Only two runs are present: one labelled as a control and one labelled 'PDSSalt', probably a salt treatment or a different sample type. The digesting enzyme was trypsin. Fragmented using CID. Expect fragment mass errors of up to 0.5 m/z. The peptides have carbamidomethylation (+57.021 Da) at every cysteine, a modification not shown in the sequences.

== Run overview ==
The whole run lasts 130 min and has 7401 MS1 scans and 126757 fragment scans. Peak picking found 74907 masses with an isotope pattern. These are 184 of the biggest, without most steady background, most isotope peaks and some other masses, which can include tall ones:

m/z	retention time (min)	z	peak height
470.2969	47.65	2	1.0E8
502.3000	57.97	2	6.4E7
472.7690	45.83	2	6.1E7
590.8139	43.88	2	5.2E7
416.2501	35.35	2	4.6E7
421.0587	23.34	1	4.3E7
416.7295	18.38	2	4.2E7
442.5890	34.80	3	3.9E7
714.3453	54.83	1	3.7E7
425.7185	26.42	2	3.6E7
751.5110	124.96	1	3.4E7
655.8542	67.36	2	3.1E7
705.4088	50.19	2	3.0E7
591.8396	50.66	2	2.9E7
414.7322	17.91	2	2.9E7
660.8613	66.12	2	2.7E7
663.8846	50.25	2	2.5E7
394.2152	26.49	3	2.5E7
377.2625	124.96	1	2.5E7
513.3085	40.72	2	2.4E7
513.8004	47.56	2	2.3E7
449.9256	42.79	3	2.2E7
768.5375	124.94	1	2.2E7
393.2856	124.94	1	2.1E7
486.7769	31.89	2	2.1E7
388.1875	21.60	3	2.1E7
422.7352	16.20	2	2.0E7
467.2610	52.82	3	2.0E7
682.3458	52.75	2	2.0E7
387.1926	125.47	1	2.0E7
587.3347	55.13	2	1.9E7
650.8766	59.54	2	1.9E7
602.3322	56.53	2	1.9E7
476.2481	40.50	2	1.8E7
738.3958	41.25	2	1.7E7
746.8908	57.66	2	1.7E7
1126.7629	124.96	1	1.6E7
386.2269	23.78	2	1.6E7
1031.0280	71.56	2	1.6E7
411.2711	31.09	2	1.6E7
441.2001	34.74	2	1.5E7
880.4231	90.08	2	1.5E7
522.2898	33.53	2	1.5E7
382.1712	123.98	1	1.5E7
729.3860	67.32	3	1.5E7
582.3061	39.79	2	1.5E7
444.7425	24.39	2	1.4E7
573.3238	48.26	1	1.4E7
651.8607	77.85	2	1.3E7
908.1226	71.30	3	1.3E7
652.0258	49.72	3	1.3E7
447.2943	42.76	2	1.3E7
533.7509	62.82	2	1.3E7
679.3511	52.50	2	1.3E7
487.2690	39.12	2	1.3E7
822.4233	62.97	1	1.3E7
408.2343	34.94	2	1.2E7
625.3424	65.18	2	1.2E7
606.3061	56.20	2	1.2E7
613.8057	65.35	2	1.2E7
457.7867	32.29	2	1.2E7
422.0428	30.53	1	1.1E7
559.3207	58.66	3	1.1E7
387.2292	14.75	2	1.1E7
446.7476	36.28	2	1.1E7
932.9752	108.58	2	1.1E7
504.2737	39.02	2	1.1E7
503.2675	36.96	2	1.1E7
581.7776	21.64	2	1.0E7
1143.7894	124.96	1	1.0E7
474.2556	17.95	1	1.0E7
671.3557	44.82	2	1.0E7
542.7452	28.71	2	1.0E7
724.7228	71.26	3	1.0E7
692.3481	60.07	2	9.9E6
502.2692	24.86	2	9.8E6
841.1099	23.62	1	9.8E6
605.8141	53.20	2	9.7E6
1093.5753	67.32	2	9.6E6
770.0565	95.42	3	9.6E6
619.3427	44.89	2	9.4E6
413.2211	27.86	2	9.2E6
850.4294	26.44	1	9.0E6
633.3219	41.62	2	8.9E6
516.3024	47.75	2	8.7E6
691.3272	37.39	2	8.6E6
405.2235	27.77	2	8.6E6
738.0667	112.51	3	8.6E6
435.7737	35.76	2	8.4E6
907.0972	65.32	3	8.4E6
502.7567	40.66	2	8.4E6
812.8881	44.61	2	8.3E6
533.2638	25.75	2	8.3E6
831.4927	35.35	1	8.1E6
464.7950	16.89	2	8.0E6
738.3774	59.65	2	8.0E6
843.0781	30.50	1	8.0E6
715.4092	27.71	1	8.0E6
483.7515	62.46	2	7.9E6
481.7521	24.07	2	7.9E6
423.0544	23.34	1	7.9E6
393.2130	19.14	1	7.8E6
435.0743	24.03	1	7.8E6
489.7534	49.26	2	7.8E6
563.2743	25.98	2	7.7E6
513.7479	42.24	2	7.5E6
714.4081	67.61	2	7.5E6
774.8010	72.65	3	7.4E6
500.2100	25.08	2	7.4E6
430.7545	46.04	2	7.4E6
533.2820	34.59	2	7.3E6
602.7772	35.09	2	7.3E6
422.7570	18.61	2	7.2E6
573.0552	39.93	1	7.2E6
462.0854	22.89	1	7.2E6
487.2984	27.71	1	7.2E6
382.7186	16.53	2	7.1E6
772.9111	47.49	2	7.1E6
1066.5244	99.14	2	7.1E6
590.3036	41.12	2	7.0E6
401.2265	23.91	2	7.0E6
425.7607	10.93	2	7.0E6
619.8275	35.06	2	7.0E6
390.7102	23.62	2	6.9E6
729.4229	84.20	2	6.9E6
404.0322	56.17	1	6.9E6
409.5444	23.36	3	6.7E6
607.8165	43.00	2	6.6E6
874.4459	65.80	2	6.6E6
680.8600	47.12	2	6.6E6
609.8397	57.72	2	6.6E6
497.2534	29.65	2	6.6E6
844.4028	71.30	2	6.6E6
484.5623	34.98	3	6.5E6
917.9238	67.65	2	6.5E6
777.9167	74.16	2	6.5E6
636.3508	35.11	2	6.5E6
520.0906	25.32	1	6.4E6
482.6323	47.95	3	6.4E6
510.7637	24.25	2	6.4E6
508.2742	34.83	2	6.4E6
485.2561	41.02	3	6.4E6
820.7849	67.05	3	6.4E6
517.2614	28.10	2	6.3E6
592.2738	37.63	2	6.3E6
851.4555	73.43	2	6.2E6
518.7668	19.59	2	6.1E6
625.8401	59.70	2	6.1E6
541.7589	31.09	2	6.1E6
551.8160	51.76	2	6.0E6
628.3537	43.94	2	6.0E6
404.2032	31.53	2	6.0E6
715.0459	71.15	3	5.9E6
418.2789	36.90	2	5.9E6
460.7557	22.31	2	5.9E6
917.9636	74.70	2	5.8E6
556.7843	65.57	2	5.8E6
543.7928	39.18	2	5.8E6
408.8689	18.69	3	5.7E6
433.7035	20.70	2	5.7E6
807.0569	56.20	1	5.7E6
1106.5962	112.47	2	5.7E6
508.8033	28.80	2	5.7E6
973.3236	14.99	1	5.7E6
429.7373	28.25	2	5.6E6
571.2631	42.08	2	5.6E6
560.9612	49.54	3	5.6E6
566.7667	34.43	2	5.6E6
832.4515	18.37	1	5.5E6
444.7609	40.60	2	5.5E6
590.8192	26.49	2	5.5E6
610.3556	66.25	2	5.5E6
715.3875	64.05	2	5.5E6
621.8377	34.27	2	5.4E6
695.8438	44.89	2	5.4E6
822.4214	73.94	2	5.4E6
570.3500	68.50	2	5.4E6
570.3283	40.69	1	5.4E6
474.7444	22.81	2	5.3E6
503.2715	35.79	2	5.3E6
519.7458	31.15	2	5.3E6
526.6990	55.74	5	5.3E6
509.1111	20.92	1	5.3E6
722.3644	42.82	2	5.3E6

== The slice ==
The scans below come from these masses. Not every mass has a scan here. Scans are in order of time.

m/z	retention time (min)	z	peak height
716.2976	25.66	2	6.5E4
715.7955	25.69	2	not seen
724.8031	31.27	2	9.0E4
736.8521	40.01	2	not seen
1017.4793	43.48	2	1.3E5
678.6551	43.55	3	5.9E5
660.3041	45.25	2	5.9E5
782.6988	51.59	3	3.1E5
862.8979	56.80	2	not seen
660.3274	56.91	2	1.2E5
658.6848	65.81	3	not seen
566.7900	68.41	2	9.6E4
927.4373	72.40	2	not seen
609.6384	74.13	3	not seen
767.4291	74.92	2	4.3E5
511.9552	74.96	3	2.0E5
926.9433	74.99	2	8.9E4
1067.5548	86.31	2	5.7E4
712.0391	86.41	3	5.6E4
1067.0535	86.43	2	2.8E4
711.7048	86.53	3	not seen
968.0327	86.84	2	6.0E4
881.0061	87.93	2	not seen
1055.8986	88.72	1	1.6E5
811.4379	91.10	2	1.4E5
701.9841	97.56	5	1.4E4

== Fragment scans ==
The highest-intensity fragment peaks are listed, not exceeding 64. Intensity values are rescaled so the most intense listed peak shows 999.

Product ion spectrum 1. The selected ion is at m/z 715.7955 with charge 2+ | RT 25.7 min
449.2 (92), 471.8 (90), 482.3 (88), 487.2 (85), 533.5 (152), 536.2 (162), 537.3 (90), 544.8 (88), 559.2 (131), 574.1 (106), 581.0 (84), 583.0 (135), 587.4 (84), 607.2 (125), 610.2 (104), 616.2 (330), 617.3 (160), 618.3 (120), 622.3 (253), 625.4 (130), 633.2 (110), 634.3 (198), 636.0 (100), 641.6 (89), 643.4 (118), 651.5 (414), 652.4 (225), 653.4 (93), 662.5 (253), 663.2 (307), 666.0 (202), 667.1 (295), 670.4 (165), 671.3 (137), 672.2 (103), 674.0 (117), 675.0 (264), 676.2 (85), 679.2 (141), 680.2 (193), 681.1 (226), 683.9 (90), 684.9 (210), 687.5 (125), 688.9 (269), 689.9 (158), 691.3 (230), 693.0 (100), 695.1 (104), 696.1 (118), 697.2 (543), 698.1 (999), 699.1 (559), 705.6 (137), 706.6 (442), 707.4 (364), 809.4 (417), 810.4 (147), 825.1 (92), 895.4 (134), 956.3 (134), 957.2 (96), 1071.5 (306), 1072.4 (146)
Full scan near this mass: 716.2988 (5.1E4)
Labelled peaks: y4 449.2 | y5 +S 536.2 | y6 +A 607.2 | y8 +SD 809.4 | y9 +F 956.3 | y10 +D 1071.5 | y11²⁺ +C 616.2 | y13²⁺ +AA 687.5 | b6 622.3 | b9 +SDA 895.4 | b7-H2O 691.3 | prec-H2O²⁺ 706.6 | y8+i 810.4 | y9+i 957.2 | y10+i 1072.4
Best hit: GAACDFSDASNTSK - high

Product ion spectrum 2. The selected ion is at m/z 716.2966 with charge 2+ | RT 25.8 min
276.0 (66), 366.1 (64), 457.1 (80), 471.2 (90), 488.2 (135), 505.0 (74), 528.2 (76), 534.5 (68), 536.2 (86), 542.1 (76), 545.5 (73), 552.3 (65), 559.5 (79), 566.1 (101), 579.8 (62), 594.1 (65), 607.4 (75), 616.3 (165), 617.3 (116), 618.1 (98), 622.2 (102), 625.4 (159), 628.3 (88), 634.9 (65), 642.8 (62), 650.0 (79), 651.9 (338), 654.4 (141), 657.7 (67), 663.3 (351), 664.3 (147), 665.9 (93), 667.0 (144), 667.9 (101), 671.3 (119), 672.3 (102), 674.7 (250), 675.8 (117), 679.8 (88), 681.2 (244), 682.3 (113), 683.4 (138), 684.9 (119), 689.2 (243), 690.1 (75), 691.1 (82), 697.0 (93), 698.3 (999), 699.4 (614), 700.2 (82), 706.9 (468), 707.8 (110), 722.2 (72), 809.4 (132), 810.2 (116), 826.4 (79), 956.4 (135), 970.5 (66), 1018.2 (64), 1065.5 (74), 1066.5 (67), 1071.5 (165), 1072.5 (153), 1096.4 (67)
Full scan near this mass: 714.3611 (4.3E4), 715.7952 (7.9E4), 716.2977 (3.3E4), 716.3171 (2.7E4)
Labelled peaks: y5 536.2 | y6 +A 607.4 | y8 +SD 809.4 | y9 +F 956.4 | y10 +D 1071.5 | y11²⁺ +C 616.3 | y12²⁺ +A 651.9 | b6 622.2 | b11 1096.4 | b5-H2O 457.1 | prec-H2O²⁺ 706.9
Best hit: GAACDFSDASNTSK as its M+1 isotope - high

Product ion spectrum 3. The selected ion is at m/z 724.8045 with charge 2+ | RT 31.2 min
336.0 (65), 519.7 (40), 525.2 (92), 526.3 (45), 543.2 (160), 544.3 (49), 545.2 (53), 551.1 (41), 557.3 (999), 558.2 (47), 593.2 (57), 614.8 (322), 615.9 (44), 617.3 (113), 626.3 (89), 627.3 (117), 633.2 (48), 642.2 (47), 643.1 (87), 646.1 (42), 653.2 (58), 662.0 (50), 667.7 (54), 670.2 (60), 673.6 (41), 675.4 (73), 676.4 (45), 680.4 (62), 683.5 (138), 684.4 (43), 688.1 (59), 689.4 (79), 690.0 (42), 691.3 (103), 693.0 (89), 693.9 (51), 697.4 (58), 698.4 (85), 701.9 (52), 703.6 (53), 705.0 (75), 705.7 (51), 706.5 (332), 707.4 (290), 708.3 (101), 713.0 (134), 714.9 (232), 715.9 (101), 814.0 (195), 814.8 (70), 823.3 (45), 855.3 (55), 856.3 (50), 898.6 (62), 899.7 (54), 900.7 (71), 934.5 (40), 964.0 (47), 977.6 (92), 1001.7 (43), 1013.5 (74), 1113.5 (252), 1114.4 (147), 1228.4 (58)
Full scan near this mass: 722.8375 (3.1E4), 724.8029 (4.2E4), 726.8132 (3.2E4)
Labelled peaks: y5 626.3 | y9 1113.5 | y9²⁺ 557.3 | y10 +D 1228.4 | y10²⁺ 614.8 | b3 +GYD 336.0 | b5 +PC 593.2 | b7 +TE 823.3
Best hit: GYDPCTEQYSTK - high

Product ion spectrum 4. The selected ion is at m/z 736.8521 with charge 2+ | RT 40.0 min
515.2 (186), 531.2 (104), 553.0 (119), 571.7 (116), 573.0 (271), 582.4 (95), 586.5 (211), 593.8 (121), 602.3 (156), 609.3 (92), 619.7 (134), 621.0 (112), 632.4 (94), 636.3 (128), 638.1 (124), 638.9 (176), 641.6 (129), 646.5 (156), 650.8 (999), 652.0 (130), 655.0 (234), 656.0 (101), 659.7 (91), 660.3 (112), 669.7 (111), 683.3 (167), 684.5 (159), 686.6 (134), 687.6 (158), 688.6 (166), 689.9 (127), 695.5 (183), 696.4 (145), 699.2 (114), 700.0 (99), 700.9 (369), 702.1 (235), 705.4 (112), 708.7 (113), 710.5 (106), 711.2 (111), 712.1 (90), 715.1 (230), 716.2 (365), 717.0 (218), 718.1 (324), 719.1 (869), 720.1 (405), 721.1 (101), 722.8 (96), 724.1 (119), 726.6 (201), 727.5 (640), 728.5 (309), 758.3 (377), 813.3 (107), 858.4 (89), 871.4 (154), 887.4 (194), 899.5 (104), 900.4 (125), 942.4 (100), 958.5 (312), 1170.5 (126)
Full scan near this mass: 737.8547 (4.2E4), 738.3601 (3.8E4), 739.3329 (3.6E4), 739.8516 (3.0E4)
Labelled peaks: y4 531.2 | y5 +E 660.3 | y7 +NL 887.4 | y8 +A 958.5 | y12²⁺ 650.8 | b6 515.2 | b9 +ANL 813.3 | b10 +E 942.4 | b12 +LD 1170.5 | b8-NH3 683.3 | prec-H2O²⁺ 727.5
Best hit: GDPSSAANLELDQR - high

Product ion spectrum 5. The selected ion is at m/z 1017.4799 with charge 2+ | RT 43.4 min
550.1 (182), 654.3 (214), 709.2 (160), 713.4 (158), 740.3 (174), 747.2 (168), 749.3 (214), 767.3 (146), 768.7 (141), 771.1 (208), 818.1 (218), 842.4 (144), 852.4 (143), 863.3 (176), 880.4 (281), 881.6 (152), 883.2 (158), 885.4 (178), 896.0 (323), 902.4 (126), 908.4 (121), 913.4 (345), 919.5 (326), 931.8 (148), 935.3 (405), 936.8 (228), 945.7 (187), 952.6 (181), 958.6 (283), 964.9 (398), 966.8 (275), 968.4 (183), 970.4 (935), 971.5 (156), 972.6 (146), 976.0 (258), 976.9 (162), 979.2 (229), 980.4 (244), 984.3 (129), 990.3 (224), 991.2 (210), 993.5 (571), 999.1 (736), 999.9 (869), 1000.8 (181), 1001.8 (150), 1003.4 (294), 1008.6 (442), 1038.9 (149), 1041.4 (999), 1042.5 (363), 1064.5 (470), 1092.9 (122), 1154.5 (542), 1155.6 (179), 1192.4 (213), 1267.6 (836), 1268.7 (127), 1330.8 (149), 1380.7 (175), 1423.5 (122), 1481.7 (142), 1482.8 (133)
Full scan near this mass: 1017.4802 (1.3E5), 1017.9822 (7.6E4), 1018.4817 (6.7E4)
Labelled peaks: y7 713.4 | y8 +E 842.4 | y9 +A 913.4 | y10 +G 970.4 | y11 +A 1041.4 | y12 +L 1154.5 | y13 +I 1267.6 | y14 +I 1380.7 | y15 +T 1481.7 | y18²⁺ +GHD 896.0 | b6 654.3 | b7 +I 767.3 | b8 +I 880.4 | b9 +L 993.5 | b10 +A 1064.5 | b7-H2O 749.3 | b8-NH3 863.3 | a8 852.4 | prec-H2O²⁺ 1008.6 | b8+i 881.6 | y10+i 971.5 | y11+i 1042.5 | y12+i 1155.6 | y13+i 1268.7 | y15+i 1482.8
Best hit: NEGHDTIILAGAEYGSGSSR - high

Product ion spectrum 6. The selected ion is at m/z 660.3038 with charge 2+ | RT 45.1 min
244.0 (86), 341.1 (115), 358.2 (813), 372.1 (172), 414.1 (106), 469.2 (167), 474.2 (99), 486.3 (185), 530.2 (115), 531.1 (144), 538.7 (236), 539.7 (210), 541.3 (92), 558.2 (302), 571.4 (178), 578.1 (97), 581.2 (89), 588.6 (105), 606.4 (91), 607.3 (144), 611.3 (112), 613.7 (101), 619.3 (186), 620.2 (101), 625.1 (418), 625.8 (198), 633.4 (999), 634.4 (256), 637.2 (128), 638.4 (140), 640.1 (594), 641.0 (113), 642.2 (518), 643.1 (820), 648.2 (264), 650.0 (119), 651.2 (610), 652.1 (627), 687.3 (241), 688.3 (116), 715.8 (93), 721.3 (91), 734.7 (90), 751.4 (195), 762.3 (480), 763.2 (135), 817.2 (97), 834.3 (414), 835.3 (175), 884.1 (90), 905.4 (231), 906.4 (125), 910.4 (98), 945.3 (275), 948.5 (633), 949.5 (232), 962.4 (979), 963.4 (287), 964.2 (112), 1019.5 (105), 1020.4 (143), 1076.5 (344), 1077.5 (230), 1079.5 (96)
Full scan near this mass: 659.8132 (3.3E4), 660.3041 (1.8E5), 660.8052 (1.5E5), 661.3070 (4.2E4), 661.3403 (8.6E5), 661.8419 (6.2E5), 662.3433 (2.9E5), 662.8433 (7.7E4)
Labelled peaks: y3 +PNK 358.2 | y4 +Q 486.3 | y5 +F 633.4 | y6 +E 762.3 | y7 +W 948.5 | y8 +Q 1076.5 | y8²⁺ 538.7 | b2 +DQ 244.0 | b3 +Q 372.1 | b4 +W 558.2 | b5 +E 687.3 | b6 +F 834.3 | b7 +Q 962.4 | y4-NH3 469.2 | b4-NH3 541.3 | b7-NH3 945.3 | a4 530.2 | prec-H2O²⁺ 651.2 | prec-NH3²⁺ 652.1 | y5+i 634.4 | b5+i 688.3 | y6+i 763.2 | b6+i 835.3 | y7+i 949.5 | b7+i 963.4 | y8+i 1077.5
Best hit: DQQWEFQPNK - high

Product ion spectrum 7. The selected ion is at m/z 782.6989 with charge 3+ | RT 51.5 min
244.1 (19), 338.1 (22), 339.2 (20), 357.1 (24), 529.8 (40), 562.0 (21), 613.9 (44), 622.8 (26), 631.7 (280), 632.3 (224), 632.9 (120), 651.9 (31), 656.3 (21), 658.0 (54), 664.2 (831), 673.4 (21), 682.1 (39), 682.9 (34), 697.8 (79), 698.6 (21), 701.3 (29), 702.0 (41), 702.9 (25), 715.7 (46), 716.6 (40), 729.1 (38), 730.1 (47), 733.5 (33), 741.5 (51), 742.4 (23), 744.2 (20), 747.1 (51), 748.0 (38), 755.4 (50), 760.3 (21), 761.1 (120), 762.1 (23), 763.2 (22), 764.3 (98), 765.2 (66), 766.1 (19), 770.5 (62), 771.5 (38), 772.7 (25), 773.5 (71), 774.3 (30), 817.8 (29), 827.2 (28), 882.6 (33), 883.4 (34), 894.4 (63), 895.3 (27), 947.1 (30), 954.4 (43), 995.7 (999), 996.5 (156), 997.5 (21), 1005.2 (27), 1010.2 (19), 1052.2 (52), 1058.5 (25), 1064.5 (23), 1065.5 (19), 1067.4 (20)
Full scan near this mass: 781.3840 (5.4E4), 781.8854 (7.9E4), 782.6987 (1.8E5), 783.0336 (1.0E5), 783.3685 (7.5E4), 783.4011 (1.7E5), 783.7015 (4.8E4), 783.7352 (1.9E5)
Labelled peaks: y2 +YR 338.1 | y13²⁺ 673.4 | y15²⁺ +SS 760.3 | y17²⁺ +ED 882.6 | y18²⁺ +E 947.1 | y18³⁺ 631.7 | y19²⁺ +P 995.7 | y19³⁺ 664.2 | y20²⁺ +I 1052.2 | b2 +EN 244.1 | b3 +I 357.1
Best hit: ENIPEEDSSTGLGTGLVHGDYR - fairly high

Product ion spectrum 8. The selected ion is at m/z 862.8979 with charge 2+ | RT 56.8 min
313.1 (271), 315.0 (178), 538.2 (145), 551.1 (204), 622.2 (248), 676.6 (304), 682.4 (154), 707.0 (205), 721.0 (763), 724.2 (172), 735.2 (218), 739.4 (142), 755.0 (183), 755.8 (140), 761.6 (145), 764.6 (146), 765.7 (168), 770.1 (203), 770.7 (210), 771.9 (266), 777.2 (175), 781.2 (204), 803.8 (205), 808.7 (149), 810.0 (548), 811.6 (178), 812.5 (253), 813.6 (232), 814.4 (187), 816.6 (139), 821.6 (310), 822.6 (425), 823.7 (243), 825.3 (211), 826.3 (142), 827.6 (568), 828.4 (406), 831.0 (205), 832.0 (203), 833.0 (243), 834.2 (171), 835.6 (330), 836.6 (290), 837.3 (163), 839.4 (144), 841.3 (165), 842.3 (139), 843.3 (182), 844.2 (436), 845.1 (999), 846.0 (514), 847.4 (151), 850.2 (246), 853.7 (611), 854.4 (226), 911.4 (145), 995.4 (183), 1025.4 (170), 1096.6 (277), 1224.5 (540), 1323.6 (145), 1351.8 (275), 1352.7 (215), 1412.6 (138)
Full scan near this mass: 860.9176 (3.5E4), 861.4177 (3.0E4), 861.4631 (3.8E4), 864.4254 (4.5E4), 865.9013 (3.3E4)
Labelled peaks: y4 538.2 | y7 +MEL 911.4 | y8 +N 1025.4 | y9 +A 1096.6 | y10 +Q 1224.5 | y11 +V 1323.6 | y13²⁺ +NA 755.0 | b3-H2O 313.1 | b7-H2O 682.4 | prec-H2O²⁺ 853.7
Best hit: SENAVQANMELEFSR - medium

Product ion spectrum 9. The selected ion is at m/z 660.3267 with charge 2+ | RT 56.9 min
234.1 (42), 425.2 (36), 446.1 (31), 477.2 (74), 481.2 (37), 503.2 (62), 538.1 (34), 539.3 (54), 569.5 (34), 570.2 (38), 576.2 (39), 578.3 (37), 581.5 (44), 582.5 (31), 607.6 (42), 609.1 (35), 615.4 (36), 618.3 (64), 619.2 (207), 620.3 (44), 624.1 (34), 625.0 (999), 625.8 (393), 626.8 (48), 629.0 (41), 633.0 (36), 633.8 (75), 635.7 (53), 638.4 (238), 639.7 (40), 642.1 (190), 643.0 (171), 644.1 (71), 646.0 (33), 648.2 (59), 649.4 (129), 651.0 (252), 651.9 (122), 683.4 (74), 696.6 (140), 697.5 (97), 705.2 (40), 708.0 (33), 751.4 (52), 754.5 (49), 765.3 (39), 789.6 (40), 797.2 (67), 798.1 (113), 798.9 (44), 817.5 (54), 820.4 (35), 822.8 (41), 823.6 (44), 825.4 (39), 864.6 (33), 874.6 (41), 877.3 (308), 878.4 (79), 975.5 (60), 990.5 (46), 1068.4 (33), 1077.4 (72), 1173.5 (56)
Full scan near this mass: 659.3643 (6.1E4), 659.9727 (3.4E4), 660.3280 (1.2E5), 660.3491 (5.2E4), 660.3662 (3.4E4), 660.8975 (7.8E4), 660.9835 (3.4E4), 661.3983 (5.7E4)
Labelled peaks: y2 +SK 234.1 | y4 +GW 477.2 | y5 +V 576.2 | y6 +E 705.2 | y7 +D 820.4 | y8 +G 877.3 | y9 +I 990.5 | y10 +S 1077.4 | b6 615.4 | b4-H2O 425.2 | b8-H2O 825.4 | b10-H2O 1068.4 | prec-H2O²⁺ 651.0 | y8+i 878.4
Best hit: ELSIGDEVGWSK - high

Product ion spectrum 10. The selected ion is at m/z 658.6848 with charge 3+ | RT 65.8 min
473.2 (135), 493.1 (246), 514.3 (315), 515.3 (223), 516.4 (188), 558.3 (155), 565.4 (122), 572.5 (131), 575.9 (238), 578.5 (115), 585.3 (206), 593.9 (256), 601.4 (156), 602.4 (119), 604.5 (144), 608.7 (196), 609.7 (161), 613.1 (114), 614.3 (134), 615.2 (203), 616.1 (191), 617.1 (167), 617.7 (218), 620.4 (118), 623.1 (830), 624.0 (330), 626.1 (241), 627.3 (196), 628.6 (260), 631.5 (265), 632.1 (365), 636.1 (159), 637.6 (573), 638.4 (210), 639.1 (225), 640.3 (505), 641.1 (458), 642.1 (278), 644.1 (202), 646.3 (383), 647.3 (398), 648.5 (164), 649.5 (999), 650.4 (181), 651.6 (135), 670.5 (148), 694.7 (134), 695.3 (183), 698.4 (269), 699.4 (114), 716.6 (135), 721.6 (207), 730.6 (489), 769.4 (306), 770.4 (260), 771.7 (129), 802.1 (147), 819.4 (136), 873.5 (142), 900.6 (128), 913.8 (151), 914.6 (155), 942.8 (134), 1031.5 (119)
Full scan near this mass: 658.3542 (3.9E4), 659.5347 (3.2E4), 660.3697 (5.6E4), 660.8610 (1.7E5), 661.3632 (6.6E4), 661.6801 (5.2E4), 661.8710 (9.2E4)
Labelled peaks: y4 514.3 | y5 +A 585.3 | y6 +I 698.4 | y7 +A 769.4 | y12²⁺ 646.3 | b13²⁺ 638.4 | b15²⁺ +IA 730.6 | y6+i 699.4
Best hit: EGVKPTATTFTAAIAGFYK as its M+1 isotope - low

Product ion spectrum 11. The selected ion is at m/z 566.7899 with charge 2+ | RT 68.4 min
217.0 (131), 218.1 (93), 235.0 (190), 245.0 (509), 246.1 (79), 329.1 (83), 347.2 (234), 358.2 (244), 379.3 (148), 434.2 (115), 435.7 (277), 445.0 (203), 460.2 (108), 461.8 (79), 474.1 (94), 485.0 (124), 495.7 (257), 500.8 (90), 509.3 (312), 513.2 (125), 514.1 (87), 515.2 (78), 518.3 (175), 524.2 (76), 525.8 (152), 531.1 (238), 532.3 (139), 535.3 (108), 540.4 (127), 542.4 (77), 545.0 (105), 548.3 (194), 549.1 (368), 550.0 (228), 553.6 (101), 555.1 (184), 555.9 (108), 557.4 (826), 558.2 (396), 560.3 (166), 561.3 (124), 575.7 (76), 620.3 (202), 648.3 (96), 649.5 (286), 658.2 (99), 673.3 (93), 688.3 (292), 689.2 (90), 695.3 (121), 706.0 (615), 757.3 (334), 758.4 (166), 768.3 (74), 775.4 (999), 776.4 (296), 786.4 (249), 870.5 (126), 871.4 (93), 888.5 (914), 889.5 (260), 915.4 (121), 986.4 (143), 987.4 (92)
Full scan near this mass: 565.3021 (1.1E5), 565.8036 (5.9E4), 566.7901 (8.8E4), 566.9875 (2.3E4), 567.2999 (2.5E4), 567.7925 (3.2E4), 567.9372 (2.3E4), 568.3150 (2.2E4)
Labelled peaks: y3 +EAK 347.2 | y4 +L 460.2 | y6 +DL 688.3 | y7 +S 775.4 | y8 +L 888.5 | y9²⁺ +E 509.3 | b2 +DE 245.0 | b3 +L 358.2 | b5 +SD 560.3 | b6 +L 673.3 | b7 +L 786.4 | b8 +E 915.4 | b9 +A 986.4 | y3-H2O 329.1 | y8-H2O 870.5 | b7-H2O 768.3 | a2 217.0 | prec-H2O²⁺ 557.4 | y6+i 689.2 | y7+i 776.4 | y8+i 889.5 | b9+i 987.4
Best hit: DELSDLLEAK - high

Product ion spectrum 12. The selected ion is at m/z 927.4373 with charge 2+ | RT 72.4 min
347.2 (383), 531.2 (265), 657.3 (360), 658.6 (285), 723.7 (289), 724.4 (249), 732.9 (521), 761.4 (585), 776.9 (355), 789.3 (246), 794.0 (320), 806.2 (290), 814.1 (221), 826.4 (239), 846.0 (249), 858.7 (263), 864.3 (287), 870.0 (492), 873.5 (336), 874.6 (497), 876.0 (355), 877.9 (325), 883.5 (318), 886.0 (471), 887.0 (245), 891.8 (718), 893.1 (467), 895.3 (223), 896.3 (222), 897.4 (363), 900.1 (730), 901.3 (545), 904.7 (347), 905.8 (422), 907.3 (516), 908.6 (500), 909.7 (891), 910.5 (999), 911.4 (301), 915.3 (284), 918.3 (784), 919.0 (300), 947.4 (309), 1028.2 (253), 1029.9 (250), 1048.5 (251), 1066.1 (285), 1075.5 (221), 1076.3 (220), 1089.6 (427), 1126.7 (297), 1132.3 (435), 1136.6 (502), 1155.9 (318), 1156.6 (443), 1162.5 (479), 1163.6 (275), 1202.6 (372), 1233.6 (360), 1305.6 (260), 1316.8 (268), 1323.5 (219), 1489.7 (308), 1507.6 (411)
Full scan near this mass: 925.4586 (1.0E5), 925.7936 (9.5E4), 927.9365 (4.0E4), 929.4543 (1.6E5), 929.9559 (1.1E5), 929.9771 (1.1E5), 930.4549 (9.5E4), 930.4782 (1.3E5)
Labelled peaks: y3 +N[+0.9840]GR 347.2 | y5 +AL 531.2 | y7 +TE 761.4 | y8 +W 947.4 | y9 +T 1048.5 | y10 +N 1162.5 | y11 +A 1233.6 | b8 806.2 | b9 +T 907.3 | b12 +WTE 1323.5 | b14 +AL 1507.6 | b8-NH3 789.3 | b10-H2O 1075.5 | b12-H2O 1305.6 | b14-H2O 1489.7 | prec-H2O²⁺ 918.3 | y10+i 1163.6
Best hit: ASLYDAANTWTEALN[+0.9840]GR - fairly high

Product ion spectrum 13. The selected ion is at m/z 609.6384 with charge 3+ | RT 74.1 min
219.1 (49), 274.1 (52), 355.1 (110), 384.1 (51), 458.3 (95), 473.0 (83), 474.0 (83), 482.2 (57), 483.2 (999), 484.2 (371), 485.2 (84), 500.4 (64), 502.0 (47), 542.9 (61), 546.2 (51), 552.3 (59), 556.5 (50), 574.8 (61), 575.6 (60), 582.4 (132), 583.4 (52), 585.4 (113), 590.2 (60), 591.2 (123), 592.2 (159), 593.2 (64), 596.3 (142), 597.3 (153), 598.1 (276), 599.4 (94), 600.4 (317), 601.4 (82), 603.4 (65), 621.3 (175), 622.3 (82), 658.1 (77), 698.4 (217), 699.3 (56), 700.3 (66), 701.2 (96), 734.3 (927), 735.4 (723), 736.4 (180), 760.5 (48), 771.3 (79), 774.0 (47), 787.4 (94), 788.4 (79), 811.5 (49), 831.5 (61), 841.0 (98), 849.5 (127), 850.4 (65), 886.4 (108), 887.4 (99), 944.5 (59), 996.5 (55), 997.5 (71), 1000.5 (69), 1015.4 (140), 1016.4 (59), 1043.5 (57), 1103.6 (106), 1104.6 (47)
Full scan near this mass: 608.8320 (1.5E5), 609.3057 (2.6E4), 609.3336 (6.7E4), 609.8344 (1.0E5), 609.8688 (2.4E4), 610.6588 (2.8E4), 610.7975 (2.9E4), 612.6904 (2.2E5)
Labelled peaks: y3 +HAK 355.1 | y6 +IDD 698.4 | y7 +I 811.5 | y14²⁺ 849.5 | b6 771.3 | b7 +D 886.4 | b8 +E 1015.4 | b10²⁺ +II 621.3 | b8-H2O 997.5 | y6+i 699.3 | b8+i 1016.4
Best hit: KWDDLLDEIIDDHAK as its M+1 isotope - high

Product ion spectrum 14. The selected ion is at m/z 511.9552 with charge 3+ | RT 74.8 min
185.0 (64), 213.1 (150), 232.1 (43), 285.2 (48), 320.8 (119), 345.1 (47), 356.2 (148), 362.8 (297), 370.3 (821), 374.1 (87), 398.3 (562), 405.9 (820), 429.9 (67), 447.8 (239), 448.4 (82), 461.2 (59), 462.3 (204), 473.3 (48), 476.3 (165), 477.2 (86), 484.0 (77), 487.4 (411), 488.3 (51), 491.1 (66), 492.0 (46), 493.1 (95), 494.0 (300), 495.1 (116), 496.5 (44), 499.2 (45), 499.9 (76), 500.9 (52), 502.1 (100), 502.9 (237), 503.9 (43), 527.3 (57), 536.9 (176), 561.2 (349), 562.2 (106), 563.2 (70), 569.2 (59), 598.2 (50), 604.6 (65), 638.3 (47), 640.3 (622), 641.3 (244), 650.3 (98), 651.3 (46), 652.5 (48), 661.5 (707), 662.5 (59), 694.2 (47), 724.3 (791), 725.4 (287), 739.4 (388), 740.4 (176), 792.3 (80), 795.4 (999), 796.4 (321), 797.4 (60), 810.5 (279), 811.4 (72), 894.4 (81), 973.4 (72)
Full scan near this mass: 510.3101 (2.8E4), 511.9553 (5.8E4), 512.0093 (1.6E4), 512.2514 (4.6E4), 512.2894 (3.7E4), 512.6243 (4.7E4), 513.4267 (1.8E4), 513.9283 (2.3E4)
Labelled peaks: y4 462.3 | y5 +V 561.2 | y6 +Y 724.3 | y6²⁺ 362.8 | y7 +A 795.4 | y7²⁺ 398.3 | y8 +V 894.4 | y8²⁺ 447.8 | y12²⁺ 661.5 | b2 +IV 213.1 | b5 +IDQ 569.2 | b6 +A 640.3 | b6²⁺ 320.8 | b7 +V 739.4 | b7²⁺ 370.3 | b8 +A 810.5 | b8²⁺ 405.9 | b9 +Y 973.4 | b9²⁺ 487.4 | b10²⁺ +V 536.9 | y5+i 562.2 | b6+i 641.3 | y6+i 725.4 | b7+i 740.4 | y7+i 796.4 | b8+i 811.4
Best hit: IVIDQAVAYVDSLK - high

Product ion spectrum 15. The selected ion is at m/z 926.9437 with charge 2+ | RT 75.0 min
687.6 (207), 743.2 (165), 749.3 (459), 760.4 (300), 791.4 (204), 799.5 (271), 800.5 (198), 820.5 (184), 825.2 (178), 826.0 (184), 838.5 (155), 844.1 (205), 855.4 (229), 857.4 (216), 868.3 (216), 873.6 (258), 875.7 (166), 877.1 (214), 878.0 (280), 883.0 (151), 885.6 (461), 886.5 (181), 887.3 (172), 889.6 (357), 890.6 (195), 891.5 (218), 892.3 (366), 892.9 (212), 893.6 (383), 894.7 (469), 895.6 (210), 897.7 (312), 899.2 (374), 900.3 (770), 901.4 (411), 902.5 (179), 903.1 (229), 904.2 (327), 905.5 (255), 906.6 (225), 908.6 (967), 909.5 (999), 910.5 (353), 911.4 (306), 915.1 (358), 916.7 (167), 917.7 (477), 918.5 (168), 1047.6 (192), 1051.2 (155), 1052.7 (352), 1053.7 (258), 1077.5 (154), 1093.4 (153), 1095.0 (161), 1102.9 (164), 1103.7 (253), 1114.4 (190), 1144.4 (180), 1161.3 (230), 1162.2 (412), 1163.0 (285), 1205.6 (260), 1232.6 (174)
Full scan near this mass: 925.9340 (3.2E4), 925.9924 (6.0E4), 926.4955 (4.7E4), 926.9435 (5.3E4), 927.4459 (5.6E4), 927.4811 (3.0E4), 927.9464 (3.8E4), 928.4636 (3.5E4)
Labelled peaks: y7 760.4 | y9 +TW 1047.6 | y11 +AN 1232.6 | b10 1093.4 | prec-H2O²⁺ 917.7
Best hit: ASLYDAANTWTEALNGR - fairly high

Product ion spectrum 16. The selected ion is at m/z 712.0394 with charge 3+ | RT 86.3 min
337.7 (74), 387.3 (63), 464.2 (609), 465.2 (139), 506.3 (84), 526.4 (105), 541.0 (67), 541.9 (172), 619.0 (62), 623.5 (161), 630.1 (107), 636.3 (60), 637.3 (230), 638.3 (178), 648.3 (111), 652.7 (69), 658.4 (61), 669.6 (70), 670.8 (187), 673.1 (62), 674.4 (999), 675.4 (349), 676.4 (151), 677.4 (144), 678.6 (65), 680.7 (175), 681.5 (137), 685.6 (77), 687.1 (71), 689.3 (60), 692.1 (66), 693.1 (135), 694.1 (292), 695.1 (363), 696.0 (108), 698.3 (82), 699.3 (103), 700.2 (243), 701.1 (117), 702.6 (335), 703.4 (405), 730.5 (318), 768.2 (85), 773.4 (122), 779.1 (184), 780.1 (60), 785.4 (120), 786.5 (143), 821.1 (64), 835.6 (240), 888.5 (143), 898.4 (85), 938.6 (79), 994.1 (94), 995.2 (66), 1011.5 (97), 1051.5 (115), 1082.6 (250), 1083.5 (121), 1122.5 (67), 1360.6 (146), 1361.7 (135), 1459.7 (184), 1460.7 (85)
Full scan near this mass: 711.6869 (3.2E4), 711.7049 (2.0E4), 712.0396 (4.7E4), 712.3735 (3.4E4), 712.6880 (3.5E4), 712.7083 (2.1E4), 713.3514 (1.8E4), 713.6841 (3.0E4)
Labelled peaks: y4 464.2 | y6 +PI 674.4 | y6²⁺ 337.7 | y7 +V 773.4 | y7²⁺ 387.3 | y8 +D 888.5 | y9 +Y 1051.5 | y9²⁺ 526.4 | y10 +A 1122.5 | y18²⁺ 938.6 | b9 898.4 | b10 +L 1011.5 | b10²⁺ 506.3 | b11 +A 1082.6 | b11²⁺ 541.9 | b12²⁺ +Y 623.5 | b13 +D 1360.6 | b13²⁺ 680.7 | b14 +V 1459.7 | b14²⁺ 730.5 | b15²⁺ +P 779.1 | b16²⁺ +I 835.6 | b19²⁺ +PGY 994.1 | y4+i 465.2 | y6+i 675.4 | b11+i 1083.5 | b13+i 1361.7 | b14+i 1460.7
Best hit: WAGGEVLNALAYDVPIPGYK as its M+1 isotope - fairly high

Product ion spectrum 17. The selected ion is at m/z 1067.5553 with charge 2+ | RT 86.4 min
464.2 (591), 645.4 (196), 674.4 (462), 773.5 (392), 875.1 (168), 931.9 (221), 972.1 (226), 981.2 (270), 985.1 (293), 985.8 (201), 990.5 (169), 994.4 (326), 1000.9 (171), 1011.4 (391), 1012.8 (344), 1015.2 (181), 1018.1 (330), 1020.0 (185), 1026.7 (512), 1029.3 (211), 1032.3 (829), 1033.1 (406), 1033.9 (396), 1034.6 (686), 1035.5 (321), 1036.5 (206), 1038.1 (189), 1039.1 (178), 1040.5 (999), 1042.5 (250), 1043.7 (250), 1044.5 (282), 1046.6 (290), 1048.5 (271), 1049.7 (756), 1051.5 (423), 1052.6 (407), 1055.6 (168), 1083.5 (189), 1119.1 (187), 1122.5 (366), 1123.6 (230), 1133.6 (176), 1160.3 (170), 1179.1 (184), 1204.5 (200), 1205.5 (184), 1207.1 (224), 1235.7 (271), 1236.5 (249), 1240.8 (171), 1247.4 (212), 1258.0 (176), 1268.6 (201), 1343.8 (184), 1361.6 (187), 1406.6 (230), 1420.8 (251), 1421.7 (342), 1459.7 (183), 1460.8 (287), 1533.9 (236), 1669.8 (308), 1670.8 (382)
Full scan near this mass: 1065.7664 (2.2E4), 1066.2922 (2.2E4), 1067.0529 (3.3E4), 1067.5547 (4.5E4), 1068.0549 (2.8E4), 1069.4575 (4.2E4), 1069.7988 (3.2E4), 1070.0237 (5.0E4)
Labelled peaks: y4 464.2 | y6 +PI 674.4 | y7 +V 773.5 | y9 +YD 1051.5 | y10 +A 1122.5 | y11 +L 1235.7 | y13 +NA 1420.8 | y14 +L 1533.9 | b10 1011.4 | b14 1459.7 | b16 +PI 1669.8 | b10-NH3 994.4 | y10+i 1123.6 | b16+i 1670.8
Best hit: WAGGEVLNALAYDVPIPGYK as its M+1 isotope - fairly high

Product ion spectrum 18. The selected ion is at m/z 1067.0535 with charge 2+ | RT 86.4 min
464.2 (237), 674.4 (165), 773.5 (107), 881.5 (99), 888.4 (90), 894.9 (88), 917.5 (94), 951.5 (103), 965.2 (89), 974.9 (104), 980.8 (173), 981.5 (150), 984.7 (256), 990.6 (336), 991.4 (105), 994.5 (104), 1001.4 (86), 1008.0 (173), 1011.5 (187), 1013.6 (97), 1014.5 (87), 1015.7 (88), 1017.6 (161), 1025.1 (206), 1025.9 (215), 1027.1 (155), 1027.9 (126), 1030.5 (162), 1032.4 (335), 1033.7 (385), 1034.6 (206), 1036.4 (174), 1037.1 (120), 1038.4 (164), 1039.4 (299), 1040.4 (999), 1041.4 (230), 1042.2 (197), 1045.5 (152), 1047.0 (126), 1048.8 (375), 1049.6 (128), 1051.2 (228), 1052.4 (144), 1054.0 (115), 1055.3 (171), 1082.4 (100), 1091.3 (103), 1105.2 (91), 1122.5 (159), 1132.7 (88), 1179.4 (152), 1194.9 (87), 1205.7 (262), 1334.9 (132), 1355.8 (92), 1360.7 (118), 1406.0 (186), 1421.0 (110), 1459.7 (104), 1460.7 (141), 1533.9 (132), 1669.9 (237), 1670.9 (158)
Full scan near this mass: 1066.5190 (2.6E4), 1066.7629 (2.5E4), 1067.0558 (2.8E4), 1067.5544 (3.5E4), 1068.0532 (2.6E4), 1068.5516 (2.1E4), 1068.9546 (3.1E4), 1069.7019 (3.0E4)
Labelled peaks: y4 464.2 | y6 +PI 674.4 | y7 +V 773.5 | y8 +D 888.4 | y10 +AY 1122.5 | y14 1533.9 | b10 1011.5 | b11 +A 1082.4 | b13 +YD 1360.7 | b14 +V 1459.7 | b16 +PI 1669.9 | b10-NH3 994.5 | b9-NH3 or y16²⁺ 881.5 | b16+i 1670.9
Best hit: WAGGEVLNALAYDVPIPGYK - fairly high

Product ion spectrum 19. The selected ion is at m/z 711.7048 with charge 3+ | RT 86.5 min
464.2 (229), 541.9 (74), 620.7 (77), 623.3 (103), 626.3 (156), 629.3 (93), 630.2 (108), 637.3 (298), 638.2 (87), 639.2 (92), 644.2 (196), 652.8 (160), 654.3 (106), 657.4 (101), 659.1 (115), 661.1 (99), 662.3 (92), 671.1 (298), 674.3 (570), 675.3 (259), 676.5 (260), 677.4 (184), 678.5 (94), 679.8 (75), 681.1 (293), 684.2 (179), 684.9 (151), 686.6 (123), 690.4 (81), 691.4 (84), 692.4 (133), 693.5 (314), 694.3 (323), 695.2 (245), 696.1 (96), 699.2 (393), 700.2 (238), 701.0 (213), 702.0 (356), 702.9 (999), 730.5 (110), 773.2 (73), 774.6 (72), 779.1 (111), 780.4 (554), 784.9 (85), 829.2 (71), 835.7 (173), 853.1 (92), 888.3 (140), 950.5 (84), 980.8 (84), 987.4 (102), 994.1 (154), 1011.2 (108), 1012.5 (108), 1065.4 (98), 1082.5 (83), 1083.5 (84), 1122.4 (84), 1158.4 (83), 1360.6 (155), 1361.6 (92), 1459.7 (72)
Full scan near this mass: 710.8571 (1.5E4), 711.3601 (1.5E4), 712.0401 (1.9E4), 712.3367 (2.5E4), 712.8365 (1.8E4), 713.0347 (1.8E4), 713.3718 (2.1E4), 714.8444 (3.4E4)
Same neutral mass as scan 18, at another charge and at about the same time. Shared peaks include scan 18's b11, b13, b14, y4, y6, y7, y8 and y10.
Labelled peaks: y4 464.2 | y6 +PI 674.3 | y7 +V 773.2 | y8 +D 888.3 | y10 +AY 1122.4 | y12²⁺ +AL 654.3 | b11 1082.5 | b11²⁺ 541.9 | b12²⁺ +Y 623.3 | b13 +D 1360.6 | b13²⁺ 681.1 | b14 +V 1459.7 | b14²⁺ 730.5 | b15²⁺ +P 779.1 | b16²⁺ +I 835.7 | b19²⁺ +PGY 994.1 | y6-NH3 657.4 | y13-H2O²⁺ 702.0 | y6+i 675.3 | b13+i 1361.6
Best hit: WAGGEVLNALAYDVPIPGYK - fairly high

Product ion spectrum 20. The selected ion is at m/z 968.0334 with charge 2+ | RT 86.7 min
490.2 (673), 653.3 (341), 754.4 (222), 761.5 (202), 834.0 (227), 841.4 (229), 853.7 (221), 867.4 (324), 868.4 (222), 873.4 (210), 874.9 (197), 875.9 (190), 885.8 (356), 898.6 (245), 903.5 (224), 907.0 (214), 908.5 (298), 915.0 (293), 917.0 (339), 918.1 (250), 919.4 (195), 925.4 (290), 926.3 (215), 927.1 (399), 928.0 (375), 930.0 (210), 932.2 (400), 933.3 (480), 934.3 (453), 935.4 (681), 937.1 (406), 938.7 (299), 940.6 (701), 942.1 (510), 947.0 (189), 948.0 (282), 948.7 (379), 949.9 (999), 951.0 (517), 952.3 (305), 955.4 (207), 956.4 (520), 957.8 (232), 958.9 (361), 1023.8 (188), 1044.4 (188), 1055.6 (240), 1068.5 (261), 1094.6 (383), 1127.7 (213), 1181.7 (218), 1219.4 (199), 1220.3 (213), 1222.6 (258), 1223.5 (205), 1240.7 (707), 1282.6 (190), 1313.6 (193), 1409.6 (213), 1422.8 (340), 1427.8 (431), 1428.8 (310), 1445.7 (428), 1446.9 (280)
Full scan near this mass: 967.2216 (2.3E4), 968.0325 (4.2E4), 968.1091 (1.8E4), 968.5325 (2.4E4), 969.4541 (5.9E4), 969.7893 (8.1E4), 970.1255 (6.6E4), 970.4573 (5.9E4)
Labelled peaks: y4 490.2 | y5 +Y 653.3 | y6 +T 754.4 | y7 +L 867.4 | y9 +NL 1094.6 | y10 +Q 1222.6 | y12 +SL 1422.8 | y13²⁺ +V 761.5 | y16²⁺ +AVN 903.5 | b8 841.4 | b9 +N 955.4 | b10 +L 1068.5 | b11 +L 1181.7 | b12 +T 1282.6 | b13 +Y 1445.7 | prec-H2O²⁺ 958.9 | y7+i 868.4 | y10+i 1223.5
Best hit: EAVNVSLQNLLTYPFVK - high

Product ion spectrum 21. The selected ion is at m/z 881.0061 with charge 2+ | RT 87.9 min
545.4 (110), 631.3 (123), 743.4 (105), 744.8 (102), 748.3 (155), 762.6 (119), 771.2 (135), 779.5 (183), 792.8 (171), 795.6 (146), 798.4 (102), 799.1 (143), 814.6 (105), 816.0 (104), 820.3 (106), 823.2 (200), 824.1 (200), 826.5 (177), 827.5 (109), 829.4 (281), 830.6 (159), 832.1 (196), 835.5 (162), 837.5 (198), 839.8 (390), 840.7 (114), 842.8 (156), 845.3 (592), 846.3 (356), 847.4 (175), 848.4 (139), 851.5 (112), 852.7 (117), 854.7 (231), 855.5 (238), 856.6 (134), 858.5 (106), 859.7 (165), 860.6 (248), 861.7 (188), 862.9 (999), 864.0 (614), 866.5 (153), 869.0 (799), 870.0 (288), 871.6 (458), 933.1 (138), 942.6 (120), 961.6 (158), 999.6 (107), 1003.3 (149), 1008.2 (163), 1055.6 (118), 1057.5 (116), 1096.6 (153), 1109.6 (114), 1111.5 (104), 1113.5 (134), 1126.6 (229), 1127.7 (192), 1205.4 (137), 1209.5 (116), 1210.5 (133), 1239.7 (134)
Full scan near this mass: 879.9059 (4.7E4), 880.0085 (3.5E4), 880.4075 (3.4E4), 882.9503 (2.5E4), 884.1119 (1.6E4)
Labelled peaks: y8 829.4 | y9 +L 942.6 | y10 +L 1055.6 | y11 +A 1126.6 | y12 +I 1239.7 | y17²⁺ 845.3 | b12-NH3 1057.5 | prec-H2O²⁺ 871.6 | y11+i 1127.7
Best hit: APNPAAIALLAALDGNLR - low

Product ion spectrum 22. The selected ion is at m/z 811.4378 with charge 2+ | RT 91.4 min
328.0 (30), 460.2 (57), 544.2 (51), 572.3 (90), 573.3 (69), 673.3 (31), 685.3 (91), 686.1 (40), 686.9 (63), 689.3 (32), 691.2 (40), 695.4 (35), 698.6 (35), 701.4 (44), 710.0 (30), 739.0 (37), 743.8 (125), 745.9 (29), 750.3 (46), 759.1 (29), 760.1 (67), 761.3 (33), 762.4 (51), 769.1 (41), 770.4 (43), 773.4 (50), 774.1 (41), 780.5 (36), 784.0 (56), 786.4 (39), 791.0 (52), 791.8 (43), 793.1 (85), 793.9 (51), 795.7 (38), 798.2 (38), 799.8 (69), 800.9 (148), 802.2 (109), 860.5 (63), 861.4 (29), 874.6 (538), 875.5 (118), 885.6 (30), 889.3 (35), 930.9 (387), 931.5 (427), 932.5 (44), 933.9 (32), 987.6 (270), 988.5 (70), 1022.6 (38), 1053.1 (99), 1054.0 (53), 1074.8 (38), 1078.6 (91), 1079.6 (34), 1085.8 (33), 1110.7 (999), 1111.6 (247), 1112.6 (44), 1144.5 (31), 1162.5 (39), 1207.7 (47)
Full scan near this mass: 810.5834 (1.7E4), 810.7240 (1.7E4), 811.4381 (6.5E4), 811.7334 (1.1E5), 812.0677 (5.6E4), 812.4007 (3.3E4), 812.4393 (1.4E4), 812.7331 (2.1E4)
Labelled peaks: y4 460.2 | y7 +SLI 773.4 | y8 +S 860.5 | y9 +A 931.5 | y10 +F 1078.6 | y11 +E 1207.7 | b5 544.2 | b6 +F 691.2 | b7 +A 762.4 | b11 1162.5 | b6-H2O 673.3 | b11-H2O 1144.5 | prec-H2O²⁺ 802.2 | y8+i 861.4 | y9+i 932.5 | y10+i 1079.6
Best hit: EADVEFASSLISLLK - high

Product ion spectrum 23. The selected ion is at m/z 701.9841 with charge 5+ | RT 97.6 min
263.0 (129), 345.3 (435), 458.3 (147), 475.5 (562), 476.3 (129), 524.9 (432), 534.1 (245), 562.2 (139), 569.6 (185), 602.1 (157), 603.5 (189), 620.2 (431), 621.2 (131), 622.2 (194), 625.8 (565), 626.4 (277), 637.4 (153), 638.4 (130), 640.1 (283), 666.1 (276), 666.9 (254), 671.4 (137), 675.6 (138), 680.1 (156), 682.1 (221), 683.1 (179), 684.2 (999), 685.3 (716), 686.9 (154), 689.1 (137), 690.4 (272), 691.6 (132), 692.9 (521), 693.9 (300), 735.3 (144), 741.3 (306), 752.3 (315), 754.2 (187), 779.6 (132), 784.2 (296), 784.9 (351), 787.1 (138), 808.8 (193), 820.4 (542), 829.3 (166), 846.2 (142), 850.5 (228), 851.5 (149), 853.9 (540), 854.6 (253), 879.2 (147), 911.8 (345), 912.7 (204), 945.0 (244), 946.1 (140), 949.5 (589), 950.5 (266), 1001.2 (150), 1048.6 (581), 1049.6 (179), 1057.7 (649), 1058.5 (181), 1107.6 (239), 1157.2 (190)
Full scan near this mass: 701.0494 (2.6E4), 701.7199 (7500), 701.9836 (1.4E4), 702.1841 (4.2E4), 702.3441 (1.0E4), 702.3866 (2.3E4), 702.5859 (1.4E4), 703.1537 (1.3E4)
Labelled peaks: y3 +PTK 345.3 | y4 +I 458.3 | y15²⁺ 853.9 | b9 850.5 | b10 +V 949.5 | b11 +V 1048.6 | b9+i 851.5 | b10+i 950.5 | b11+i 1049.6
Best hit: VGLVAPVDVVVPPGNTGLDPSQTSFFQVLNIPTK - fairly high

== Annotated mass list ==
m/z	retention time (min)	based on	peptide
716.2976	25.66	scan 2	GAACDFSDASNTSK as its M+1 isotope
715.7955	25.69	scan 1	GAACDFSDASNTSK
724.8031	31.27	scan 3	GYDPCTEQYSTK
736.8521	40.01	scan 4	GDPSSAANLELDQR
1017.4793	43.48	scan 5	NEGHDTIILAGAEYGSGSSR
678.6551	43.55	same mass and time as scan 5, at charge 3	NEGHDTIILAGAEYGSGSSR
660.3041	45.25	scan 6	DQQWEFQPNK
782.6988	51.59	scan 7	ENIPEEDSSTGLGTGLVHGDYR
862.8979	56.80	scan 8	SENAVQANMELEFSR (uncertain)
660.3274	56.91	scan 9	ELSIGDEVGWSK
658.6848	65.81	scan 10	EGVKPTATTFTAAIAGFYK as its M+1 isotope (uncertain)
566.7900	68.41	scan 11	DELSDLLEAK
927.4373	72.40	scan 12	ASLYDAANTWTEALN[+0.9840]GR
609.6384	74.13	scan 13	KWDDLLDEIIDDHAK as its M+1 isotope
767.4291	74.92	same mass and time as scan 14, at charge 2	IVIDQAVAYVDSLK
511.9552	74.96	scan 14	IVIDQAVAYVDSLK
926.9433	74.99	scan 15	ASLYDAANTWTEALNGR
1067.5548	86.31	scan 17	WAGGEVLNALAYDVPIPGYK as its M+1 isotope
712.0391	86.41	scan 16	WAGGEVLNALAYDVPIPGYK as its M+1 isotope
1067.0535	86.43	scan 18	WAGGEVLNALAYDVPIPGYK
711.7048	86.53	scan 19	WAGGEVLNALAYDVPIPGYK
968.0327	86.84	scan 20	EAVNVSLQNLLTYPFVK
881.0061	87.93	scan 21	APNPAAIALLAALDGNLR (uncertain)
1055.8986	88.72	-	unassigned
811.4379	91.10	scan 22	EADVEFASSLISLLK
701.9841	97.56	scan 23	VGLVAPVDVVVPPGNTGLDPSQTSFFQVLNIPTK